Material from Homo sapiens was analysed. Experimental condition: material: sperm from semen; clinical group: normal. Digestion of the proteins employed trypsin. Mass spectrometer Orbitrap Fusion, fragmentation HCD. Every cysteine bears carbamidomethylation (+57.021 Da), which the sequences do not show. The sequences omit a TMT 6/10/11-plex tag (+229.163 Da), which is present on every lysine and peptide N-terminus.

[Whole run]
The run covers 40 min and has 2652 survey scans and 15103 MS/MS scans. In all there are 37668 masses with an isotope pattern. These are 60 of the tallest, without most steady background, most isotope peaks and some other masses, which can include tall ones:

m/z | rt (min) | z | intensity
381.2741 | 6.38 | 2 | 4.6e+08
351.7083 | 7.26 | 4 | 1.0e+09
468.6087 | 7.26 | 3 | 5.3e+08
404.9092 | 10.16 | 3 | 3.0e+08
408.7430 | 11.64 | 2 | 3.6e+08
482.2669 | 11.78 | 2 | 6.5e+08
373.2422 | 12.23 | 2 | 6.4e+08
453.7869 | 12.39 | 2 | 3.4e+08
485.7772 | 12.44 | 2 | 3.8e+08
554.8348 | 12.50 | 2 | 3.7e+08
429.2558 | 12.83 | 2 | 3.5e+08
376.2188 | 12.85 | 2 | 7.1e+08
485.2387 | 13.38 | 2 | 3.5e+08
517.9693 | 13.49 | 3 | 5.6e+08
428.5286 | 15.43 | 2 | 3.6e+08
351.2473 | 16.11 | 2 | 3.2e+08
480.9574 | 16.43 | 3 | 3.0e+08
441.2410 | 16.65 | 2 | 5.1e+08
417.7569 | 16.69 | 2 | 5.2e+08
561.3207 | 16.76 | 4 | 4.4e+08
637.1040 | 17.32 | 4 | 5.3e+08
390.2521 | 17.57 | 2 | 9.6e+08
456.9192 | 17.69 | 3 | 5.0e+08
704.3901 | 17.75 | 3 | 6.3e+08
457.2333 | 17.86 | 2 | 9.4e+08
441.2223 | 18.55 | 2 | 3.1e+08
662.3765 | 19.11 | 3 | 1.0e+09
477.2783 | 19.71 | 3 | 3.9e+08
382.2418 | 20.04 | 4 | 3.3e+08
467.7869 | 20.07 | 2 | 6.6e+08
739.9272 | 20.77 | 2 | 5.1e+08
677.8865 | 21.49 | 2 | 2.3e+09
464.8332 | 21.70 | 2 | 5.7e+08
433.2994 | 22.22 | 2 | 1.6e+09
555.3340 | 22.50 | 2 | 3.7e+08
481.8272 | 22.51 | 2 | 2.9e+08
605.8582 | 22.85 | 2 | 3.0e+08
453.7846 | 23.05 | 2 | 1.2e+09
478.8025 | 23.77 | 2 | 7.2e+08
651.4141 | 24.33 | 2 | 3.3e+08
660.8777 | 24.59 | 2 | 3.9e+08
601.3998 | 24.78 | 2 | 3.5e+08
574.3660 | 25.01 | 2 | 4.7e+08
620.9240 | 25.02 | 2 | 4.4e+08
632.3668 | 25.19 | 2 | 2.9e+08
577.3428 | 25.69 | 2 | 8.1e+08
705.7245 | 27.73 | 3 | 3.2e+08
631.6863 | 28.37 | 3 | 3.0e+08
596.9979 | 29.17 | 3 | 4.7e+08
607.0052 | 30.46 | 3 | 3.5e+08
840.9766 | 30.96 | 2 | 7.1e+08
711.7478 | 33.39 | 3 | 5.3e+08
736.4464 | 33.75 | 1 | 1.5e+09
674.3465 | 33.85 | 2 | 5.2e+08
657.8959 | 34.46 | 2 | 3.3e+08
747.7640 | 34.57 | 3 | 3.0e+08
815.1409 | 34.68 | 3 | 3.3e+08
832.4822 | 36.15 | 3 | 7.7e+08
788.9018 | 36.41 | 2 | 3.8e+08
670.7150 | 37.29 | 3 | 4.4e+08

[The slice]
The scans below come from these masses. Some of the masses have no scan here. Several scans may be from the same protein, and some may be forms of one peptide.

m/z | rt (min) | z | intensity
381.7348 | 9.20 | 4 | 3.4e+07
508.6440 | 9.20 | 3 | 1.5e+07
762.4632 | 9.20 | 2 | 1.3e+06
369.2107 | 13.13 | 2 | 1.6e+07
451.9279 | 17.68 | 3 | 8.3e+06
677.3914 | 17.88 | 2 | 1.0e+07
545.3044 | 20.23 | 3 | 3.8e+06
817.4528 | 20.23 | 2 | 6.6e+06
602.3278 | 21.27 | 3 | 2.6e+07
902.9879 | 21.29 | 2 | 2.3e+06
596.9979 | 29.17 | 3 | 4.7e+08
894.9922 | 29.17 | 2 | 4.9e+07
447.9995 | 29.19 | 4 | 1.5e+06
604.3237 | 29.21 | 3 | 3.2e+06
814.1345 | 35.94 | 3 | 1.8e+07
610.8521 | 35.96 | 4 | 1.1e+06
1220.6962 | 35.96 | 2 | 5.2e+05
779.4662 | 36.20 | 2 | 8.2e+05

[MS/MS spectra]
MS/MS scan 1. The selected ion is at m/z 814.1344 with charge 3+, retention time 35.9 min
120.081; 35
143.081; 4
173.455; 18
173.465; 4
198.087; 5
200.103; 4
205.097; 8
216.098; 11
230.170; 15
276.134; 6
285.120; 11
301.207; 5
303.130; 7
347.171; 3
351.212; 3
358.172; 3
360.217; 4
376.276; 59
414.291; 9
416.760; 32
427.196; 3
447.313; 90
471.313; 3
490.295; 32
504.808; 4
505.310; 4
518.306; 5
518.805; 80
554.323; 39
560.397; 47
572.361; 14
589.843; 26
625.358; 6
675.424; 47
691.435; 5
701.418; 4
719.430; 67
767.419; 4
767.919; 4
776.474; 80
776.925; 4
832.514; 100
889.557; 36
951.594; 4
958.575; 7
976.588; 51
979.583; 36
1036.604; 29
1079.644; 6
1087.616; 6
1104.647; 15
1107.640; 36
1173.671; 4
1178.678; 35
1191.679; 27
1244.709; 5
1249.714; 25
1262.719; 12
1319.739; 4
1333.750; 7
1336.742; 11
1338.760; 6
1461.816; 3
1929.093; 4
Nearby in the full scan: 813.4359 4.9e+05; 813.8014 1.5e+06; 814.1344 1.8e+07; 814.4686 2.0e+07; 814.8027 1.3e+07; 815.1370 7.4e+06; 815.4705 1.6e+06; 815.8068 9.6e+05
Interpretation: AIGTFLFGAAASQSLTDIAK (prob. 99%)
From: Phospholipid phosphatase 1 (PLPP1, O14494)
Annotation:
120.081; 35 [F immonium]
143.081; 4 [AA internal]
173.455; 18 [unassigned]
173.465; 4 [unassigned]
198.087; 5 [SQ-H2O internal]
200.103; 4 [GAA internal]
205.097; 8 [FG internal]
216.098; 11 [SQ internal]
230.170; 15 [tag ion]
276.134; 6 [FGA internal]
285.120; 11 [SQS-H2O internal]
301.207; 5 [b(1)]
303.130; 7 [SQS internal]
347.171; 3 [FGAA internal]
351.212; 3 [unassigned]
358.172; 3 [AASQ internal]
360.217; 4 [unassigned]
376.276; 59 [y(1)]
414.291; 9 [b(2)]
416.760; 32 [unassigned]
427.196; 3 [unassigned]
447.313; 90 [y(2)]
471.313; 3 [b(3)]
490.295; 32 [unassigned]
504.808; 4 [unassigned]
505.310; 4 [unassigned]
518.306; 5 [unassigned]
518.805; 80 [unassigned]
554.323; 39 [unassigned]
560.397; 47 [y(3)]
572.361; 14 [b(4)]
589.843; 26 [unassigned]
625.358; 6 [unassigned]
675.424; 47 [y(4)]
691.435; 5 [a(5)]
701.418; 4 [b(5)-H2O]
719.430; 67 [b(5)]
767.419; 4 [unassigned]
767.919; 4 [unassigned]
776.474; 80 [y(5)]
776.925; 4 [unassigned]
832.514; 100 [b(6)]
889.557; 36 [y(6)]
951.594; 4 [a(7)]
958.575; 7 [y(7)-H2O]
976.588; 51 [y(7)]
979.583; 36 [b(7)]
1036.604; 29 [b(8)]
1079.644; 6 [a(9)]
1087.616; 6 [y(8)-NH3]
1104.647; 15 [y(8)]
1107.640; 36 [b(9)]
1173.671; 4 [y(9)-H2O]
1178.678; 35 [b(10)]
1191.679; 27 [y(9)]
1244.709; 5 [y(10)-H2O]
1249.714; 25 [b(11)]
1262.719; 12 [y(10)]
1319.739; 4 [unassigned]
1333.750; 7 [y(11)]
1336.742; 11 [b(12)]
1338.760; 6 [unassigned]
1461.816; 3 [y(13)]
1929.093; 4 [unassigned]

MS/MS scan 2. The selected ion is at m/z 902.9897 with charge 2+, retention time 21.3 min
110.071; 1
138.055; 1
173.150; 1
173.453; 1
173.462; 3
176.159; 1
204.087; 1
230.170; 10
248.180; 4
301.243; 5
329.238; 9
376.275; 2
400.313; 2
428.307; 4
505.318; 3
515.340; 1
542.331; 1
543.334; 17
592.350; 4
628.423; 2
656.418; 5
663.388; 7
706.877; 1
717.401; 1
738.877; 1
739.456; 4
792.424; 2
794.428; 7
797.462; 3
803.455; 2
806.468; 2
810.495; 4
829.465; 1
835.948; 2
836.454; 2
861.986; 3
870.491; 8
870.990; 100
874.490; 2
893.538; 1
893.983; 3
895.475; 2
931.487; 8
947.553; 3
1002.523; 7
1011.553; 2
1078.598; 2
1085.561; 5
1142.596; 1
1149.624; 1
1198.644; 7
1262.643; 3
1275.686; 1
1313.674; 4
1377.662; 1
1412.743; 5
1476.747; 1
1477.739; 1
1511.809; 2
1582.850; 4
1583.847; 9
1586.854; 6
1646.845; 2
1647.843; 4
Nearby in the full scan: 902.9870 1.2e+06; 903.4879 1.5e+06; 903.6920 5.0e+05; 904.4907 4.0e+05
Interpretation: VVDLM(+15.99)AHMASKE (prob. 99%)
From: Glyceraldehyde-3-phosphate dehydrogenase (GAPDH, P04406)
Annotation:
110.071; 1 [H immonium]
138.055; 1 [unassigned]
173.150; 1 [unassigned]
173.453; 1 [unassigned]
173.462; 3 [unassigned]
176.159; 1 [unassigned]
204.087; 1 [unassigned]
230.170; 10 [tag ion]
248.180; 4 [unassigned]
301.243; 5 [a(1)]
329.238; 9 [b(1)]
376.275; 2 [unassigned]
400.313; 2 [a(2)]
428.307; 4 [b(2)]
505.318; 3 [y(2)]
515.340; 1 [a(3)]
542.331; 1 [unassigned]
543.334; 17 [b(3)]
592.350; 4 [y(3)]
628.423; 2 [a(4)]
656.418; 5 [b(4)]
663.388; 7 [y(4)]
706.877; 1 [y(11)-CH4SO++]
717.401; 1 [unassigned]
738.877; 1 [y(11)++]
739.456; 4 [b(5)-CH4SO]
792.424; 2 [unassigned]
794.428; 7 [y(5)]
797.462; 3 [unassigned]
803.455; 2 [b(5)]
806.468; 2 [unassigned]
810.495; 4 [b(6)-CH4SO]
829.465; 1 [b(11)++]
835.948; 2 [unassigned]
836.454; 2 [unassigned]
861.986; 3 [unassigned]
870.491; 8 [unassigned]
870.990; 100 [prec-CH4SO++]
874.490; 2 [b(6)]
893.538; 1 [unassigned]
893.983; 3 [prec-H2O++]
895.475; 2 [unassigned]
931.487; 8 [y(6)]
947.553; 3 [b(7)-CH4SO]
1002.523; 7 [y(7)]
1011.553; 2 [b(7)]
1078.598; 2 [b(8)-CH4SO]
1085.561; 5 [y(8)-CH4SO]
1142.596; 1 [b(8)]
1149.624; 1 [b(9)-CH4SO]
1198.644; 7 [y(9)-CH4SO]
1262.643; 3 [y(9)]
1275.686; 1 [unassigned]
1313.674; 4 [y(10)-CH4SO]
1377.662; 1 [y(10)]
1412.743; 5 [y(11)-CH4SO]
1476.747; 1 [y(11)]
1477.739; 1 [y(11) isotope]
1511.809; 2 [unassigned]
1582.850; 4 [unassigned]
1583.847; 9 [unassigned]
1586.854; 6 [unassigned]
1646.845; 2 [unassigned]
1647.843; 4 [unassigned]

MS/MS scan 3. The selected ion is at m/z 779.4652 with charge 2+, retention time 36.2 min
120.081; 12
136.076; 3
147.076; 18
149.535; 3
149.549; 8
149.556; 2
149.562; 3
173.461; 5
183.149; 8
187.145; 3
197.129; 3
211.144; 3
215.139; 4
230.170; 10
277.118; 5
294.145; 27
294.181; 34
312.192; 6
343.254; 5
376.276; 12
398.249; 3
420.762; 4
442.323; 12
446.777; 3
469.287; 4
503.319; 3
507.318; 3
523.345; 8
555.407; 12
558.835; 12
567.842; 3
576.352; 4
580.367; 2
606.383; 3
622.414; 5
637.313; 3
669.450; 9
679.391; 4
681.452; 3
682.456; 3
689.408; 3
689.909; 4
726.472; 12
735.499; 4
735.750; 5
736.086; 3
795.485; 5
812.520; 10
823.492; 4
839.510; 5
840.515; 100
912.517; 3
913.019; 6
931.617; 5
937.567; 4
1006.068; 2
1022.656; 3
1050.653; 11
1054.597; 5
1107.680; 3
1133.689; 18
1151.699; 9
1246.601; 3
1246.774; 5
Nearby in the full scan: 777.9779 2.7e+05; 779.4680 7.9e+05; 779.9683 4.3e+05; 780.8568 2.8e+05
Interpretation: LVINGNPITIFQ (prob. 99%)
From: Glyceraldehyde-3-phosphate dehydrogenase (GAPDH, P04406)
Annotation:
120.081; 12 [F immonium]
136.076; 3 [unassigned]
147.076; 18 [y(1)]
149.535; 3 [unassigned]
149.549; 8 [unassigned]
149.556; 2 [unassigned]
149.562; 3 [unassigned]
173.461; 5 [unassigned]
183.149; 8 [PI-CO internal]
187.145; 3 [IT-CO internal]
197.129; 3 [IT-H2O internal]
211.144; 3 [PI internal]
215.139; 4 [IT internal]
230.170; 10 [tag ion]
277.118; 5 [y(2)-NH3]
294.145; 27 [y(2)]
294.181; 34 [PIT-H2O internal]
312.192; 6 [PIT internal]
343.254; 5 [b(1)]
376.276; 12 [unassigned]
398.249; 3 [unassigned]
420.762; 4 [unassigned]
442.323; 12 [b(2)]
446.777; 3 [unassigned]
469.287; 4 [unassigned]
503.319; 3 [unassigned]
507.318; 3 [unassigned]
523.345; 8 [unassigned]
555.407; 12 [b(3)]
558.835; 12 [unassigned]
567.842; 3 [unassigned]
576.352; 4 [unassigned]
580.367; 2 [unassigned]
606.383; 3 [unassigned]
622.414; 5 [unassigned]
637.313; 3 [unassigned]
669.450; 9 [b(4)]
679.391; 4 [unassigned]
681.452; 3 [unassigned]
682.456; 3 [unassigned]
689.408; 3 [unassigned]
689.909; 4 [unassigned]
726.472; 12 [b(5)]
735.499; 4 [unassigned]
735.750; 5 [unassigned]
736.086; 3 [unassigned]
795.485; 5 [unassigned]
812.520; 10 [a(6)]
823.492; 4 [b(6)-NH3]
839.510; 5 [unassigned]
840.515; 100 [b(6)]
912.517; 3 [unassigned]
913.019; 6 [unassigned]
931.617; 5 [unassigned]
937.567; 4 [b(7)]
1006.068; 2 [unassigned]
1022.656; 3 [a(8)]
1050.653; 11 [b(8)]
1054.597; 5 [unassigned]
1107.680; 3 [unassigned]
1133.689; 18 [b(9)-H2O]
1151.699; 9 [b(9)]
1246.601; 3 [unassigned]
1246.774; 5 [b(10)-H2O]

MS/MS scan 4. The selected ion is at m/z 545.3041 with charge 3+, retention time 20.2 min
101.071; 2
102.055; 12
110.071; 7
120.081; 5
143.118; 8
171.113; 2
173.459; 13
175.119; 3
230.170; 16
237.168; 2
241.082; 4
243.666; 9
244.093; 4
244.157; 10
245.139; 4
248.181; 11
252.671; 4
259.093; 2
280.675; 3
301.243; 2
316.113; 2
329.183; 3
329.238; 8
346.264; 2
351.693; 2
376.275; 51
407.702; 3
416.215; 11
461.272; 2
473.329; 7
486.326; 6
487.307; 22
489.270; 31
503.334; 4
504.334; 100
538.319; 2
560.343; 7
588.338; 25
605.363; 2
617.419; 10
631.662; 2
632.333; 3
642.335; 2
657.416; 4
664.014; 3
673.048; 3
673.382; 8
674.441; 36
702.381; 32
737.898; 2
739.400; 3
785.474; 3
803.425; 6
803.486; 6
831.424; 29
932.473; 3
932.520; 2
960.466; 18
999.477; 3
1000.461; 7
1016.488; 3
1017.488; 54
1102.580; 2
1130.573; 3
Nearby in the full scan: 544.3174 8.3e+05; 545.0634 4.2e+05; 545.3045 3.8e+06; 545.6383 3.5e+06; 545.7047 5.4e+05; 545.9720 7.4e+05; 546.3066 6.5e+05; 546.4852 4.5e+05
Interpretation: VCVNEEGIQK (prob. 99%)
From: Dihydroxyacetone phosphate acyltransferase (GNPAT, O15228)
Annotation:
101.071; 2 [Q immonium]
102.055; 12 [E immonium]
110.071; 7 [unassigned]
120.081; 5 [unassigned]
143.118; 8 [GI-CO internal]
171.113; 2 [GI internal]
173.459; 13 [unassigned]
175.119; 3 [unassigned]
230.170; 16 [tag ion]
237.168; 2 [unassigned]
241.082; 4 [EE-H2O internal]
243.666; 9 [unassigned]
244.093; 4 [NE internal]
244.157; 10 [y(2)-NH3++]
245.139; 4 [unassigned]
248.181; 11 [unassigned]
252.671; 4 [y(2)++]
259.093; 2 [EE internal]
280.675; 3 [unassigned]
301.243; 2 [a(1)]
316.113; 2 [EEG internal]
329.183; 3 [unassigned]
329.238; 8 [b(1)]
346.264; 2 [unassigned]
351.693; 2 [unassigned]
376.275; 51 [y(1)]
407.702; 3 [unassigned]
416.215; 11 [unassigned]
461.272; 2 [a(2)]
473.329; 7 [unassigned]
486.326; 6 [y(2)-H2O]
487.307; 22 [y(2)-NH3]
489.270; 31 [b(2)]
503.334; 4 [unassigned]
504.334; 100 [y(2)]
538.319; 2 [unassigned]
560.343; 7 [a(3)]
588.338; 25 [b(3)]
605.363; 2 [unassigned]
617.419; 10 [y(3)]
631.662; 2 [unassigned]
632.333; 3 [unassigned]
642.335; 2 [unassigned]
657.416; 4 [y(4)-NH3]
664.014; 3 [unassigned]
673.048; 3 [unassigned]
673.382; 8 [unassigned]
674.441; 36 [y(4)]
702.381; 32 [b(4)]
737.898; 2 [unassigned]
739.400; 3 [unassigned]
785.474; 3 [y(5)-H2O]
803.425; 6 [a(5)]
803.486; 6 [y(5)]
831.424; 29 [b(5)]
932.473; 3 [a(6)]
932.520; 2 [y(6)]
960.466; 18 [b(6)]
999.477; 3 [b(7)-H2O]
1000.461; 7 [b(7)-NH3]
1016.488; 3 [unassigned]
1017.488; 54 [b(7)]
1102.580; 2 [a(8)]
1130.573; 3 [b(8)]

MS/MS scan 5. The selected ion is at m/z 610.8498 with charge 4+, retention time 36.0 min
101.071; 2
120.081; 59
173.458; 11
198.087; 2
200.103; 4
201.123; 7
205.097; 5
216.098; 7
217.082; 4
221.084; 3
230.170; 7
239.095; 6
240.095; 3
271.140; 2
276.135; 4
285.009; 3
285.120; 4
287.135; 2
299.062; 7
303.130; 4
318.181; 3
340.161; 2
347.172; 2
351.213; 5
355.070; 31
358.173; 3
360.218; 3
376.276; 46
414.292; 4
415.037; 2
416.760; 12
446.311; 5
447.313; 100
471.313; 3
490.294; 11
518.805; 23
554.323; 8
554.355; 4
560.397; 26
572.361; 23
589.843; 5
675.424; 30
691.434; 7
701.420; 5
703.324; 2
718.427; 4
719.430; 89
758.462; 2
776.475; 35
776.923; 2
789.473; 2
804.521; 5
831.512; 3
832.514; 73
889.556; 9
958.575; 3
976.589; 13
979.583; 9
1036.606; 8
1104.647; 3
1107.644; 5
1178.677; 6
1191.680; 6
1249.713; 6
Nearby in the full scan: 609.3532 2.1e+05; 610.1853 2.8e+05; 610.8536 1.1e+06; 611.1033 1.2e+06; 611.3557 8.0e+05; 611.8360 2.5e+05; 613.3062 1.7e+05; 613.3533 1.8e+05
Same neutral mass as scan 1, at another charge and at about the same time. Recurring here: that scan's y(2), y(3), y(4), y(5), y(6), y(7), y(8) and y(9).
Interpretation: AIGTFLFGAAASQSLTDIAK (prob. 99%)
From: Phospholipid phosphatase 1 (PLPP1, O14494)
Annotation:
101.071; 2 [Q immonium]
120.081; 59 [F immonium]
173.458; 11 [unassigned]
198.087; 2 [SQ-H2O internal]
200.103; 4 [GAA internal]
201.123; 7 [SL internal]
205.097; 5 [FG internal]
216.098; 7 [SQ internal]
217.082; 4 [TD internal]
221.084; 3 [unassigned]
230.170; 7 [tag ion]
239.095; 6 [unassigned]
240.095; 3 [unassigned]
271.140; 2 [GAAA internal]
276.135; 4 [FGA internal]
285.009; 3 [unassigned]
285.120; 4 [SQS-H2O internal]
287.135; 2 [ASQ internal]
299.062; 7 [unassigned]
303.130; 4 [SQS internal]
318.181; 3 [LFG internal]
340.161; 2 [unassigned]
347.172; 2 [FGAA internal]
351.213; 5 [unassigned]
355.070; 31 [unassigned]
358.173; 3 [AASQ internal]
360.218; 3 [unassigned]
376.276; 46 [y(1)]
414.292; 4 [b(2)]
415.037; 2 [unassigned]
416.760; 12 [unassigned]
446.311; 5 [unassigned]
447.313; 100 [y(2)]
471.313; 3 [b(3)]
490.294; 11 [unassigned]
518.805; 23 [unassigned]
554.323; 8 [unassigned]
554.355; 4 [b(4)-H2O]
560.397; 26 [y(3)]
572.361; 23 [b(4)]
589.843; 5 [unassigned]
675.424; 30 [y(4)]
691.434; 7 [a(5)]
701.420; 5 [b(5)-H2O]
703.324; 2 [unassigned]
718.427; 4 [unassigned]
719.430; 89 [b(5)]
758.462; 2 [y(5)-H2O]
776.475; 35 [y(5)]
776.923; 2 [unassigned]
789.473; 2 [unassigned]
804.521; 5 [a(6)]
831.512; 3 [unassigned]
832.514; 73 [b(6)]
889.556; 9 [y(6)]
958.575; 3 [y(7)-H2O]
976.589; 13 [y(7)]
979.583; 9 [b(7)]
1036.606; 8 [b(8)]
1104.647; 3 [y(8)]
1107.644; 5 [b(9)]
1178.677; 6 [b(10)]
1191.680; 6 [y(9)]
1249.713; 6 [b(11)]

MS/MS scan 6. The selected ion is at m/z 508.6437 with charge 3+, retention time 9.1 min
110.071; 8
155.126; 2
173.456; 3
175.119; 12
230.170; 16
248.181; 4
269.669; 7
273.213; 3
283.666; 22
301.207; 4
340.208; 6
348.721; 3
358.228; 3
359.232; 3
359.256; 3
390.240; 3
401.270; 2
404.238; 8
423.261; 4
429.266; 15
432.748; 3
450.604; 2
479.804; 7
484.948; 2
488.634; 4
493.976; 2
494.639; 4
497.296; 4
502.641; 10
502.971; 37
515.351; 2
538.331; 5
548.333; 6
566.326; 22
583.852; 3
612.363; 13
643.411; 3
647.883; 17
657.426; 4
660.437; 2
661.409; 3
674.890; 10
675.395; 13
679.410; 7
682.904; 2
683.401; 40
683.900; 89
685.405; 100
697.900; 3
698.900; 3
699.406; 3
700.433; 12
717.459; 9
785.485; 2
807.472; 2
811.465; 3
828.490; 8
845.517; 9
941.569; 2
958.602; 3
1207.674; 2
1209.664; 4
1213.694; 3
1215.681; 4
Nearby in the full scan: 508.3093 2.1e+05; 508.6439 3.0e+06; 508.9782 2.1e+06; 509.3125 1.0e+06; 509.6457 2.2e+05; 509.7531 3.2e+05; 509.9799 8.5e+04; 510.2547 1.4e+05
Interpretation: AGAHLQGGAKR (prob. 99%)
From: Glyceraldehyde-3-phosphate dehydrogenase (GAPDH, P04406)
Annotation:
110.071; 8 [H immonium]
155.126; 2 [unassigned]
173.456; 3 [unassigned]
175.119; 12 [y(1)]
230.170; 16 [tag ion]
248.181; 4 [unassigned]
269.669; 7 [unassigned]
273.213; 3 [a(1)]
283.666; 22 [b(4)++]
301.207; 4 [b(1)]
340.208; 6 [b(5)++]
348.721; 3 [unassigned]
358.228; 3 [b(2)]
359.232; 3 [y(5)++]
359.256; 3 [unassigned]
390.240; 3 [unassigned]
401.270; 2 [a(3)]
404.238; 8 [b(6)++]
423.261; 4 [y(6)++]
429.266; 15 [b(3)]
432.748; 3 [b(7)++]
450.604; 2 [unassigned]
479.804; 7 [y(7)++]
484.948; 2 [unassigned]
488.634; 4 [unassigned]
493.976; 2 [unassigned]
494.639; 4 [unassigned]
497.296; 4 [unassigned]
502.641; 10 [prec-H2O+++]
502.971; 37 [prec-NH3+++]
515.351; 2 [y(2)-NH3]
538.331; 5 [a(4)]
548.333; 6 [y(8)++]
566.326; 22 [b(4)]
583.852; 3 [y(9)++]
612.363; 13 [y(10)++]
643.411; 3 [y(4)-NH3]
647.883; 17 [unassigned]
657.426; 4 [unassigned]
660.437; 2 [y(4)]
661.409; 3 [unassigned]
674.890; 10 [unassigned]
675.395; 13 [unassigned]
679.410; 7 [b(5)]
682.904; 2 [unassigned]
683.401; 40 [unassigned]
683.900; 89 [unassigned]
685.405; 100 [unassigned]
697.900; 3 [unassigned]
698.900; 3 [unassigned]
699.406; 3 [unassigned]
700.433; 12 [y(5)-NH3]
717.459; 9 [y(5)]
785.485; 2 [unassigned]
807.472; 2 [b(6)]
811.465; 3 [unassigned]
828.490; 8 [y(6)-NH3]
845.517; 9 [y(6)]
941.569; 2 [y(7)-NH3]
958.602; 3 [y(7)]
1207.674; 2 [unassigned]
1209.664; 4 [unassigned]
1213.694; 3 [unassigned]
1215.681; 4 [unassigned]

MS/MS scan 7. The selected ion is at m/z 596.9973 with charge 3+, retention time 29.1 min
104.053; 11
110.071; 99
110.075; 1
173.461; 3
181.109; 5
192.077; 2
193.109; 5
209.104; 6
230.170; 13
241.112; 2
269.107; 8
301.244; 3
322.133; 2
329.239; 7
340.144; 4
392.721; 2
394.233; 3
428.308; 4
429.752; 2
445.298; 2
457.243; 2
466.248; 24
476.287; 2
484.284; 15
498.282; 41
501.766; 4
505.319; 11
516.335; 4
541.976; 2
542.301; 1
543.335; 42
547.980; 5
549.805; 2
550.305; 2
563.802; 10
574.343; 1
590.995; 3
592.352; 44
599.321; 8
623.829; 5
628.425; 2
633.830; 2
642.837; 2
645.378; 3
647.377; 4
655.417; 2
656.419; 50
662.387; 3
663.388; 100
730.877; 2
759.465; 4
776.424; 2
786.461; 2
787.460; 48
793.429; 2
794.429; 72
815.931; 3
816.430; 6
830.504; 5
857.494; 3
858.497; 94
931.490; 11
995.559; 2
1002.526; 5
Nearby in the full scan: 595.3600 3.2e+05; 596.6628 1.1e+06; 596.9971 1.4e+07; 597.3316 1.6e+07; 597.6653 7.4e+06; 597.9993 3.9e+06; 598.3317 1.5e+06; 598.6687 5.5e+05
Relative to scan 2, the neutral mass is about 15.99 Da lighter. Shared peaks include scan 2's b(3), b(4), y(2), y(3), y(4), y(5), y(6) and y(7). Shifted by that mass, divided by the ion's charge: scan 2's b(5) to 787.460, b(6) to 858.497, b(7) to 995.559, y(11)++ to 730.877.
Interpretation: VVDLMAHMASKE (prob. 99%)
From: Glyceraldehyde-3-phosphate dehydrogenase (GAPDH, P04406)
Annotation:
104.053; 11 [M immonium]
110.071; 99 [H immonium]
110.075; 1 [unassigned]
173.461; 3 [unassigned]
181.109; 5 [AH-CO internal]
192.077; 2 [unassigned]
193.109; 5 [unassigned]
209.104; 6 [AH internal]
230.170; 13 [tag ion]
241.112; 2 [HM-CO internal]
269.107; 8 [HM internal]
301.244; 3 [a(1)]
322.133; 2 [unassigned]
329.239; 7 [b(1)]
340.144; 4 [MAH internal]
392.721; 2 [unassigned]
394.233; 3 [unassigned]
428.308; 4 [b(2)]
429.752; 2 [unassigned]
445.298; 2 [SK internal]
457.243; 2 [y(6)-H2O++]
466.248; 24 [y(6)++]
476.287; 2 [unassigned]
484.284; 15 [unassigned]
498.282; 41 [b(7)++]
501.766; 4 [y(7)++]
505.319; 11 [y(2)]
516.335; 4 [ASK internal]
541.976; 2 [unassigned]
542.301; 1 [unassigned]
543.335; 42 [b(3)]
547.980; 5 [unassigned]
549.805; 2 [unassigned]
550.305; 2 [unassigned]
563.802; 10 [b(8)++]
574.343; 1 [y(3)-H2O]
590.995; 3 [prec-H2O+++]
592.352; 44 [y(3)]
599.321; 8 [b(9)++]
623.829; 5 [y(9)++]
628.425; 2 [a(4)]
633.830; 2 [b(10)-H2O++]
642.837; 2 [b(10)++]
645.378; 3 [y(4)-H2O]
647.377; 4 [MASK internal]
655.417; 2 [unassigned]
656.419; 50 [b(4)]
662.387; 3 [unassigned]
663.388; 100 [y(4)]
730.877; 2 [y(11)++]
759.465; 4 [a(5)]
776.424; 2 [y(5)-H2O]
786.461; 2 [unassigned]
787.460; 48 [b(5)]
793.429; 2 [unassigned]
794.429; 72 [y(5)]
815.931; 3 [unassigned]
816.430; 6 [unassigned]
830.504; 5 [a(6)]
857.494; 3 [unassigned]
858.497; 94 [b(6)]
931.490; 11 [y(6)]
995.559; 2 [b(7)]
1002.526; 5 [y(7)]

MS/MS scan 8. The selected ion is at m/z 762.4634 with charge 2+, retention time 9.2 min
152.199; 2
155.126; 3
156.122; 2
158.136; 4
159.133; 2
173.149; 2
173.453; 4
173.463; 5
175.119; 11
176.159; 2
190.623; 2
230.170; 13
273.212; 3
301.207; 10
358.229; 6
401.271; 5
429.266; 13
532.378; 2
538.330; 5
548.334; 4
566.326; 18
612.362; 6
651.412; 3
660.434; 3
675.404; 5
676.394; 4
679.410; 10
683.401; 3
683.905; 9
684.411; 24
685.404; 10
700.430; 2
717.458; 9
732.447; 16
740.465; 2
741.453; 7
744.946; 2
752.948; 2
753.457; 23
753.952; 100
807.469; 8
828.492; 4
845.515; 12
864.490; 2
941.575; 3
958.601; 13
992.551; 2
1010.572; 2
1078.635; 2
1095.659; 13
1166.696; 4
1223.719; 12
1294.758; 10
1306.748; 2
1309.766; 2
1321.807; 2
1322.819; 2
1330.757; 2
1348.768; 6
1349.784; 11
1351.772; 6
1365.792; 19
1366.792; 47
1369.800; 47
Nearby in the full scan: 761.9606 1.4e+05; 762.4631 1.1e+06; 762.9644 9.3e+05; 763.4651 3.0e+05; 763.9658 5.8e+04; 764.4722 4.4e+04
The same neutral mass as scan 6, in a different charge state and at about the same time. The peaks in common include that scan's b(6), y(1), y(4), y(5), y(6), y(7), y(8)++ and y(10)++.
Interpretation: AGAHLQGGAKR (prob. 99%)
From: Glyceraldehyde-3-phosphate dehydrogenase (GAPDH, P04406)
Annotation:
152.199; 2 [unassigned]
155.126; 3 [unassigned]
156.122; 2 [unassigned]
158.136; 4 [unassigned]
159.133; 2 [unassigned]
173.149; 2 [unassigned]
173.453; 4 [unassigned]
173.463; 5 [unassigned]
175.119; 11 [y(1)]
176.159; 2 [unassigned]
190.623; 2 [unassigned]
230.170; 13 [tag ion]
273.212; 3 [a(1)]
301.207; 10 [b(1)]
358.229; 6 [b(2)]
401.271; 5 [a(3)]
429.266; 13 [b(3)]
532.378; 2 [y(2)]
538.330; 5 [a(4)]
548.334; 4 [y(8)++]
566.326; 18 [b(4)]
612.362; 6 [y(10)++]
651.412; 3 [a(5)]
660.434; 3 [y(4)]
675.404; 5 [b(10)++]
676.394; 4 [unassigned]
679.410; 10 [b(5)]
683.401; 3 [unassigned]
683.905; 9 [unassigned]
684.411; 24 [unassigned]
685.404; 10 [unassigned]
700.430; 2 [y(5)-NH3]
717.458; 9 [y(5)]
732.447; 16 [unassigned]
740.465; 2 [unassigned]
741.453; 7 [unassigned]
744.946; 2 [unassigned]
752.948; 2 [unassigned]
753.457; 23 [prec-H2O++]
753.952; 100 [prec-NH3++]
807.469; 8 [b(6)]
828.492; 4 [y(6)-NH3]
845.515; 12 [y(6)]
864.490; 2 [b(7)]
941.575; 3 [y(7)-NH3]
958.601; 13 [y(7)]
992.551; 2 [b(9)]
1010.572; 2 [unassigned]
1078.635; 2 [y(8)-NH3]
1095.659; 13 [y(8)]
1166.696; 4 [y(9)]
1223.719; 12 [y(10)]
1294.758; 10 [unassigned]
1306.748; 2 [unassigned]
1309.766; 2 [unassigned]
1321.807; 2 [unassigned]
1322.819; 2 [unassigned]
1330.757; 2 [unassigned]
1348.768; 6 [unassigned]
1349.784; 11 [unassigned]
1351.772; 6 [unassigned]
1365.792; 19 [unassigned]
1366.792; 47 [unassigned]
1369.800; 47 [unassigned]

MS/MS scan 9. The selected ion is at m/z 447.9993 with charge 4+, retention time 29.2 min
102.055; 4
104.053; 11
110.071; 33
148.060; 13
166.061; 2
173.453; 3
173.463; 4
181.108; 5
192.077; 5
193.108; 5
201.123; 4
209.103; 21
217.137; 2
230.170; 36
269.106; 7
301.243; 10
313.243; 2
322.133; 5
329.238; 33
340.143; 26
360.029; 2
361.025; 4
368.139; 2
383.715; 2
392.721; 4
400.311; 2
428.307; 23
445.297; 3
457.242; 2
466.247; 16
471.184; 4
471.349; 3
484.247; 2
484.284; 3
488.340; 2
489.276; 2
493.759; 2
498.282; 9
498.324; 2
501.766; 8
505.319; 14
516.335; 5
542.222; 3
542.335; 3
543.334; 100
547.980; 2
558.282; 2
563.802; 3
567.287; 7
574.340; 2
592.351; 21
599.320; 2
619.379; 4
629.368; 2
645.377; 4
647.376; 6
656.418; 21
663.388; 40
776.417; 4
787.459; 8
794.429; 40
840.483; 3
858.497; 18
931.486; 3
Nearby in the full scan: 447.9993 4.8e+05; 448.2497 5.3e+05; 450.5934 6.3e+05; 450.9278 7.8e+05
Same neutral mass as scan 7, at another charge and at about the same time. Shared peaks include that scan's b(9)++, y(2), y(3), y(4), y(5), y(6), y(6)++ and y(7)++.
Interpretation: VVDLMAHMASKE (prob. 99%)
From: Glyceraldehyde-3-phosphate dehydrogenase (GAPDH, P04406)
Annotation:
102.055; 4 [E immonium]
104.053; 11 [M immonium]
110.071; 33 [H immonium]
148.060; 13 [y(1)]
166.061; 2 [unassigned]
173.453; 3 [unassigned]
173.463; 4 [unassigned]
181.108; 5 [AH-CO internal]
192.077; 5 [unassigned]
193.108; 5 [unassigned]
201.123; 4 [unassigned]
209.103; 21 [AH internal]
217.137; 2 [unassigned]
230.170; 36 [tag ion]
269.106; 7 [HM internal]
301.243; 10 [a(1)]
313.243; 2 [unassigned]
322.133; 5 [unassigned]
329.238; 33 [b(1)]
340.143; 26 [MAH internal]
360.029; 2 [unassigned]
361.025; 4 [unassigned]
368.139; 2 [unassigned]
383.715; 2 [unassigned]
392.721; 4 [unassigned]
400.311; 2 [a(2)]
428.307; 23 [b(2)]
445.297; 3 [SK internal]
457.242; 2 [y(6)-H2O++]
466.247; 16 [y(6)++]
471.184; 4 [MAHM internal]
471.349; 3 [unassigned]
484.247; 2 [unassigned]
484.284; 3 [unassigned]
488.340; 2 [unassigned]
489.276; 2 [b(7)-H2O++]
493.759; 2 [unassigned]
498.282; 9 [b(7)++]
498.324; 2 [ASK-H2O internal]
501.766; 8 [y(7)++]
505.319; 14 [y(2)]
516.335; 5 [ASK internal]
542.222; 3 [unassigned]
542.335; 3 [unassigned]
543.334; 100 [b(3)]
547.980; 2 [b(11)+++]
558.282; 2 [y(8)-H2O++]
563.802; 3 [b(8)++]
567.287; 7 [y(8)++]
574.340; 2 [y(3)-H2O]
592.351; 21 [y(3)]
599.320; 2 [b(9)++]
619.379; 4 [unassigned]
629.368; 2 [unassigned]
645.377; 4 [y(4)-H2O]
647.376; 6 [MASK internal]
656.418; 21 [b(4)]
663.388; 40 [y(4)]
776.417; 4 [y(5)-H2O]
787.459; 8 [b(5)]
794.429; 40 [y(5)]
840.483; 3 [b(6)-H2O]
858.497; 18 [b(6)]
931.486; 3 [y(6)]

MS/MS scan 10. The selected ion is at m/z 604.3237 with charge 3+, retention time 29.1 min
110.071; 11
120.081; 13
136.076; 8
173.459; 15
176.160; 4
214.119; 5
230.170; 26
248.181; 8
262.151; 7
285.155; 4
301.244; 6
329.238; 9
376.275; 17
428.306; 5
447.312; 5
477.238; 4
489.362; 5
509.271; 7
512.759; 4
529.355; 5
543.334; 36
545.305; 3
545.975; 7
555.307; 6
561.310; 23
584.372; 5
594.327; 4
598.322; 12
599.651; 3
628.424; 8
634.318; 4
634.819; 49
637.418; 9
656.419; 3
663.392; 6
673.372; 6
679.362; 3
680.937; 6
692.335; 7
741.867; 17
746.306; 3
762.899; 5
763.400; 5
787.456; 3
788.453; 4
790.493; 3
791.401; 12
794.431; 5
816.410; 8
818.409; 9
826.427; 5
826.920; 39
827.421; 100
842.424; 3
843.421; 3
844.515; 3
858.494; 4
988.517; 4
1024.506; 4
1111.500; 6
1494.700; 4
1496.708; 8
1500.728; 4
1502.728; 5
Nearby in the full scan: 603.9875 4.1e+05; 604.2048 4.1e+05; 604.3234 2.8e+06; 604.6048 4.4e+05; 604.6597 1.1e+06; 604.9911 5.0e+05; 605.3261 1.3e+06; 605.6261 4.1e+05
Interpretation: unidentified

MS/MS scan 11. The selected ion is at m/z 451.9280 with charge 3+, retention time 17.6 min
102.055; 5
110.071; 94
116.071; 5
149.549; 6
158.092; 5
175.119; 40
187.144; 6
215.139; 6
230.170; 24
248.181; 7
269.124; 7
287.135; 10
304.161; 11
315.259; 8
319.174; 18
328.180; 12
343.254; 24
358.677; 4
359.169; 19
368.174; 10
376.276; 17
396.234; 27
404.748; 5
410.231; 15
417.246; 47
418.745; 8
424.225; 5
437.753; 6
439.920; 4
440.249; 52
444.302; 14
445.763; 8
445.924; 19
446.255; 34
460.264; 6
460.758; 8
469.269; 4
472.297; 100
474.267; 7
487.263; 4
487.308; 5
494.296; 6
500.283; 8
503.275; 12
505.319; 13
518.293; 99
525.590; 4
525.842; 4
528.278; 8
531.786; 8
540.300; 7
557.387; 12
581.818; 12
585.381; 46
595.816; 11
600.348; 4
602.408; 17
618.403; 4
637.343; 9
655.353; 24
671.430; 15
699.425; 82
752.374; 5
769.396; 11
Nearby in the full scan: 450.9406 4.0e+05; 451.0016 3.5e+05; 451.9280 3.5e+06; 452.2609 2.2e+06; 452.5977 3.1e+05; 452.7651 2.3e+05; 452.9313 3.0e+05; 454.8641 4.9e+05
Interpretation: LEINHTIER (prob. 99%)
From: Dynein axonemal heavy chain 8 (DNAH8, Q96JB1)
Annotation:
102.055; 5 [E immonium]
110.071; 94 [H immonium]
116.071; 5 [unassigned]
149.549; 6 [unassigned]
158.092; 5 [y(1)-NH3]
175.119; 40 [y(1)]
187.144; 6 [TI-CO internal]
215.139; 6 [TI internal]
230.170; 24 [tag ion]
248.181; 7 [unassigned]
269.124; 7 [unassigned]
287.135; 10 [y(2)-NH3]
304.161; 11 [y(2)]
315.259; 8 [a(1)]
319.174; 18 [y(5)-H2O++]
328.180; 12 [y(5)++]
343.254; 24 [b(1)]
358.677; 4 [unassigned]
359.169; 19 [unassigned]
368.174; 10 [unassigned]
376.276; 17 [unassigned]
396.234; 27 [unassigned]
404.748; 5 [unassigned]
410.231; 15 [b(5)-NH3++]
417.246; 47 [y(3)]
418.745; 8 [b(5)++]
424.225; 5 [unassigned]
437.753; 6 [unassigned]
439.920; 4 [unassigned]
440.249; 52 [unassigned]
444.302; 14 [a(2)]
445.763; 8 [unassigned]
445.924; 19 [prec-H2O+++]
446.255; 34 [prec-NH3+++]
460.264; 6 [b(6)-H2O++]
460.758; 8 [b(6)-NH3++]
469.269; 4 [b(6)++]
472.297; 100 [b(2)]
474.267; 7 [unassigned]
487.263; 4 [unassigned]
487.308; 5 [unassigned]
494.296; 6 [unassigned]
500.283; 8 [y(4)-H2O]
503.275; 12 [unassigned]
505.319; 13 [unassigned]
518.293; 99 [y(4)]
525.590; 4 [unassigned]
525.842; 4 [unassigned]
528.278; 8 [unassigned]
531.786; 8 [unassigned]
540.300; 7 [unassigned]
557.387; 12 [a(3)]
581.818; 12 [b(8)-NH3++]
585.381; 46 [b(3)]
595.816; 11 [unassigned]
600.348; 4 [unassigned]
602.408; 17 [unassigned]
618.403; 4 [unassigned]
637.343; 9 [y(5)-H2O]
655.353; 24 [y(5)]
671.430; 15 [a(4)]
699.425; 82 [b(4)]
752.374; 5 [y(6)-NH3]
769.396; 11 [y(6)]

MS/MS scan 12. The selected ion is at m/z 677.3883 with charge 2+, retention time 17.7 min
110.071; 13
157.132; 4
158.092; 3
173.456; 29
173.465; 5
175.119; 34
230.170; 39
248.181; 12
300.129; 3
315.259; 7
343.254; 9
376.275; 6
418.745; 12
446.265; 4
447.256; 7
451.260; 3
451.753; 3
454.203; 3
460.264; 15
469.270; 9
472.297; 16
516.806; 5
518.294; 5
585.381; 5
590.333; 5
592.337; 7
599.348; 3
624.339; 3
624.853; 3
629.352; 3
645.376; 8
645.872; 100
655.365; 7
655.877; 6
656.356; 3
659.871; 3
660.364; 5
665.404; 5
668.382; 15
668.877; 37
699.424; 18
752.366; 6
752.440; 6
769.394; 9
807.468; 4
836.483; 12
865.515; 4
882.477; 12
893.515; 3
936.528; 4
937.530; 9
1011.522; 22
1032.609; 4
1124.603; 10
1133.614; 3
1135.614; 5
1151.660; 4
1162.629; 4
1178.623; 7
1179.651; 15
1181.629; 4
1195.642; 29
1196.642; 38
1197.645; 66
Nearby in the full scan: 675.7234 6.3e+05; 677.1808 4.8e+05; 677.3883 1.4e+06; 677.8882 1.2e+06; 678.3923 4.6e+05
The same neutral mass as scan 11, in a different charge state and at about the same time. The peaks in common include that scan's b(2), b(3), b(4), b(5)++, b(6)++, y(1), y(4) and y(6).
Interpretation: LEINHTIER (prob. 99%)
From: Dynein axonemal heavy chain 8 (DNAH8, Q96JB1)
Annotation:
110.071; 13 [H immonium]
157.132; 4 [unassigned]
158.092; 3 [y(1)-NH3]
173.456; 29 [unassigned]
173.465; 5 [unassigned]
175.119; 34 [y(1)]
230.170; 39 [tag ion]
248.181; 12 [unassigned]
300.129; 3 [unassigned]
315.259; 7 [a(1)]
343.254; 9 [b(1)]
376.275; 6 [unassigned]
418.745; 12 [b(5)++]
446.265; 4 [unassigned]
447.256; 7 [unassigned]
451.260; 3 [unassigned]
451.753; 3 [unassigned]
454.203; 3 [unassigned]
460.264; 15 [b(6)-H2O++]
469.270; 9 [b(6)++]
472.297; 16 [b(2)]
516.806; 5 [b(7)-H2O++]
518.294; 5 [y(4)]
585.381; 5 [b(3)]
590.333; 5 [b(8)++]
592.337; 7 [unassigned]
599.348; 3 [unassigned]
624.339; 3 [unassigned]
624.853; 3 [unassigned]
629.352; 3 [unassigned]
645.376; 8 [unassigned]
645.872; 100 [unassigned]
655.365; 7 [unassigned]
655.877; 6 [unassigned]
656.356; 3 [unassigned]
659.871; 3 [unassigned]
660.364; 5 [unassigned]
665.404; 5 [unassigned]
668.382; 15 [prec-H2O++]
668.877; 37 [prec-NH3++]
699.424; 18 [b(4)]
752.366; 6 [y(6)-NH3]
752.440; 6 [unassigned]
769.394; 9 [y(6)]
807.468; 4 [unassigned]
836.483; 12 [b(5)]
865.515; 4 [unassigned]
882.477; 12 [y(7)]
893.515; 3 [unassigned]
936.528; 4 [unassigned]
937.530; 9 [b(6)]
1011.522; 22 [y(8)]
1032.609; 4 [b(7)-H2O]
1124.603; 10 [unassigned]
1133.614; 3 [unassigned]
1135.614; 5 [unassigned]
1151.660; 4 [a(8)]
1162.629; 4 [b(8)-NH3]
1178.623; 7 [unassigned]
1179.651; 15 [b(8)]
1181.629; 4 [unassigned]
1195.642; 29 [unassigned]
1196.642; 38 [unassigned]
1197.645; 66 [unassigned]

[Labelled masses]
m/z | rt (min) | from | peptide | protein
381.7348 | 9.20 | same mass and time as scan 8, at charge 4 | AGAHLQGGAKR | GAPDH
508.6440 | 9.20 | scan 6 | AGAHLQGGAKR | GAPDH
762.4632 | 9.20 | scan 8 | AGAHLQGGAKR | GAPDH
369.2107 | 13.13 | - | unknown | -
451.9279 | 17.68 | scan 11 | LEINHTIER | DNAH8
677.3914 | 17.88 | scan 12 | LEINHTIER | DNAH8
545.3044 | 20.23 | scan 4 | VCVNEEGIQK | GNPAT
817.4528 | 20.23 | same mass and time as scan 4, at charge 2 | VCVNEEGIQK | GNPAT
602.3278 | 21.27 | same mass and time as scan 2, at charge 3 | VVDLM(+15.99)AHMASKE | GAPDH
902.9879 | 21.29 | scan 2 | VVDLM(+15.99)AHMASKE | GAPDH
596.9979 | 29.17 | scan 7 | VVDLMAHMASKE | GAPDH
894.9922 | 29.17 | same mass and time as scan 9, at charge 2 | VVDLMAHMASKE | GAPDH
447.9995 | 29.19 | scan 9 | VVDLMAHMASKE | GAPDH
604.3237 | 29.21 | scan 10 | unknown | -
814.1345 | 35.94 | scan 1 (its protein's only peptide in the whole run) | AIGTFLFGAAASQSLTDIAK | PLPP1 (rests on one peptide)
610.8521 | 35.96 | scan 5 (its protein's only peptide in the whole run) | AIGTFLFGAAASQSLTDIAK | PLPP1 (rests on one peptide)
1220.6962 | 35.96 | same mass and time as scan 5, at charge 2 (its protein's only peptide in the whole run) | AIGTFLFGAAASQSLTDIAK | PLPP1 (rests on one peptide)
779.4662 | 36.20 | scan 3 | LVINGNPITIFQ | GAPDH

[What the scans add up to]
- Scans 2, 3, 6, 7, 8 and 9: 3 peptides of Glyceraldehyde-3-phosphate dehydrogenase (GAPDH, P04406). These scans cover residues 67-78, 108-118 and 324-335 of its 335 residues.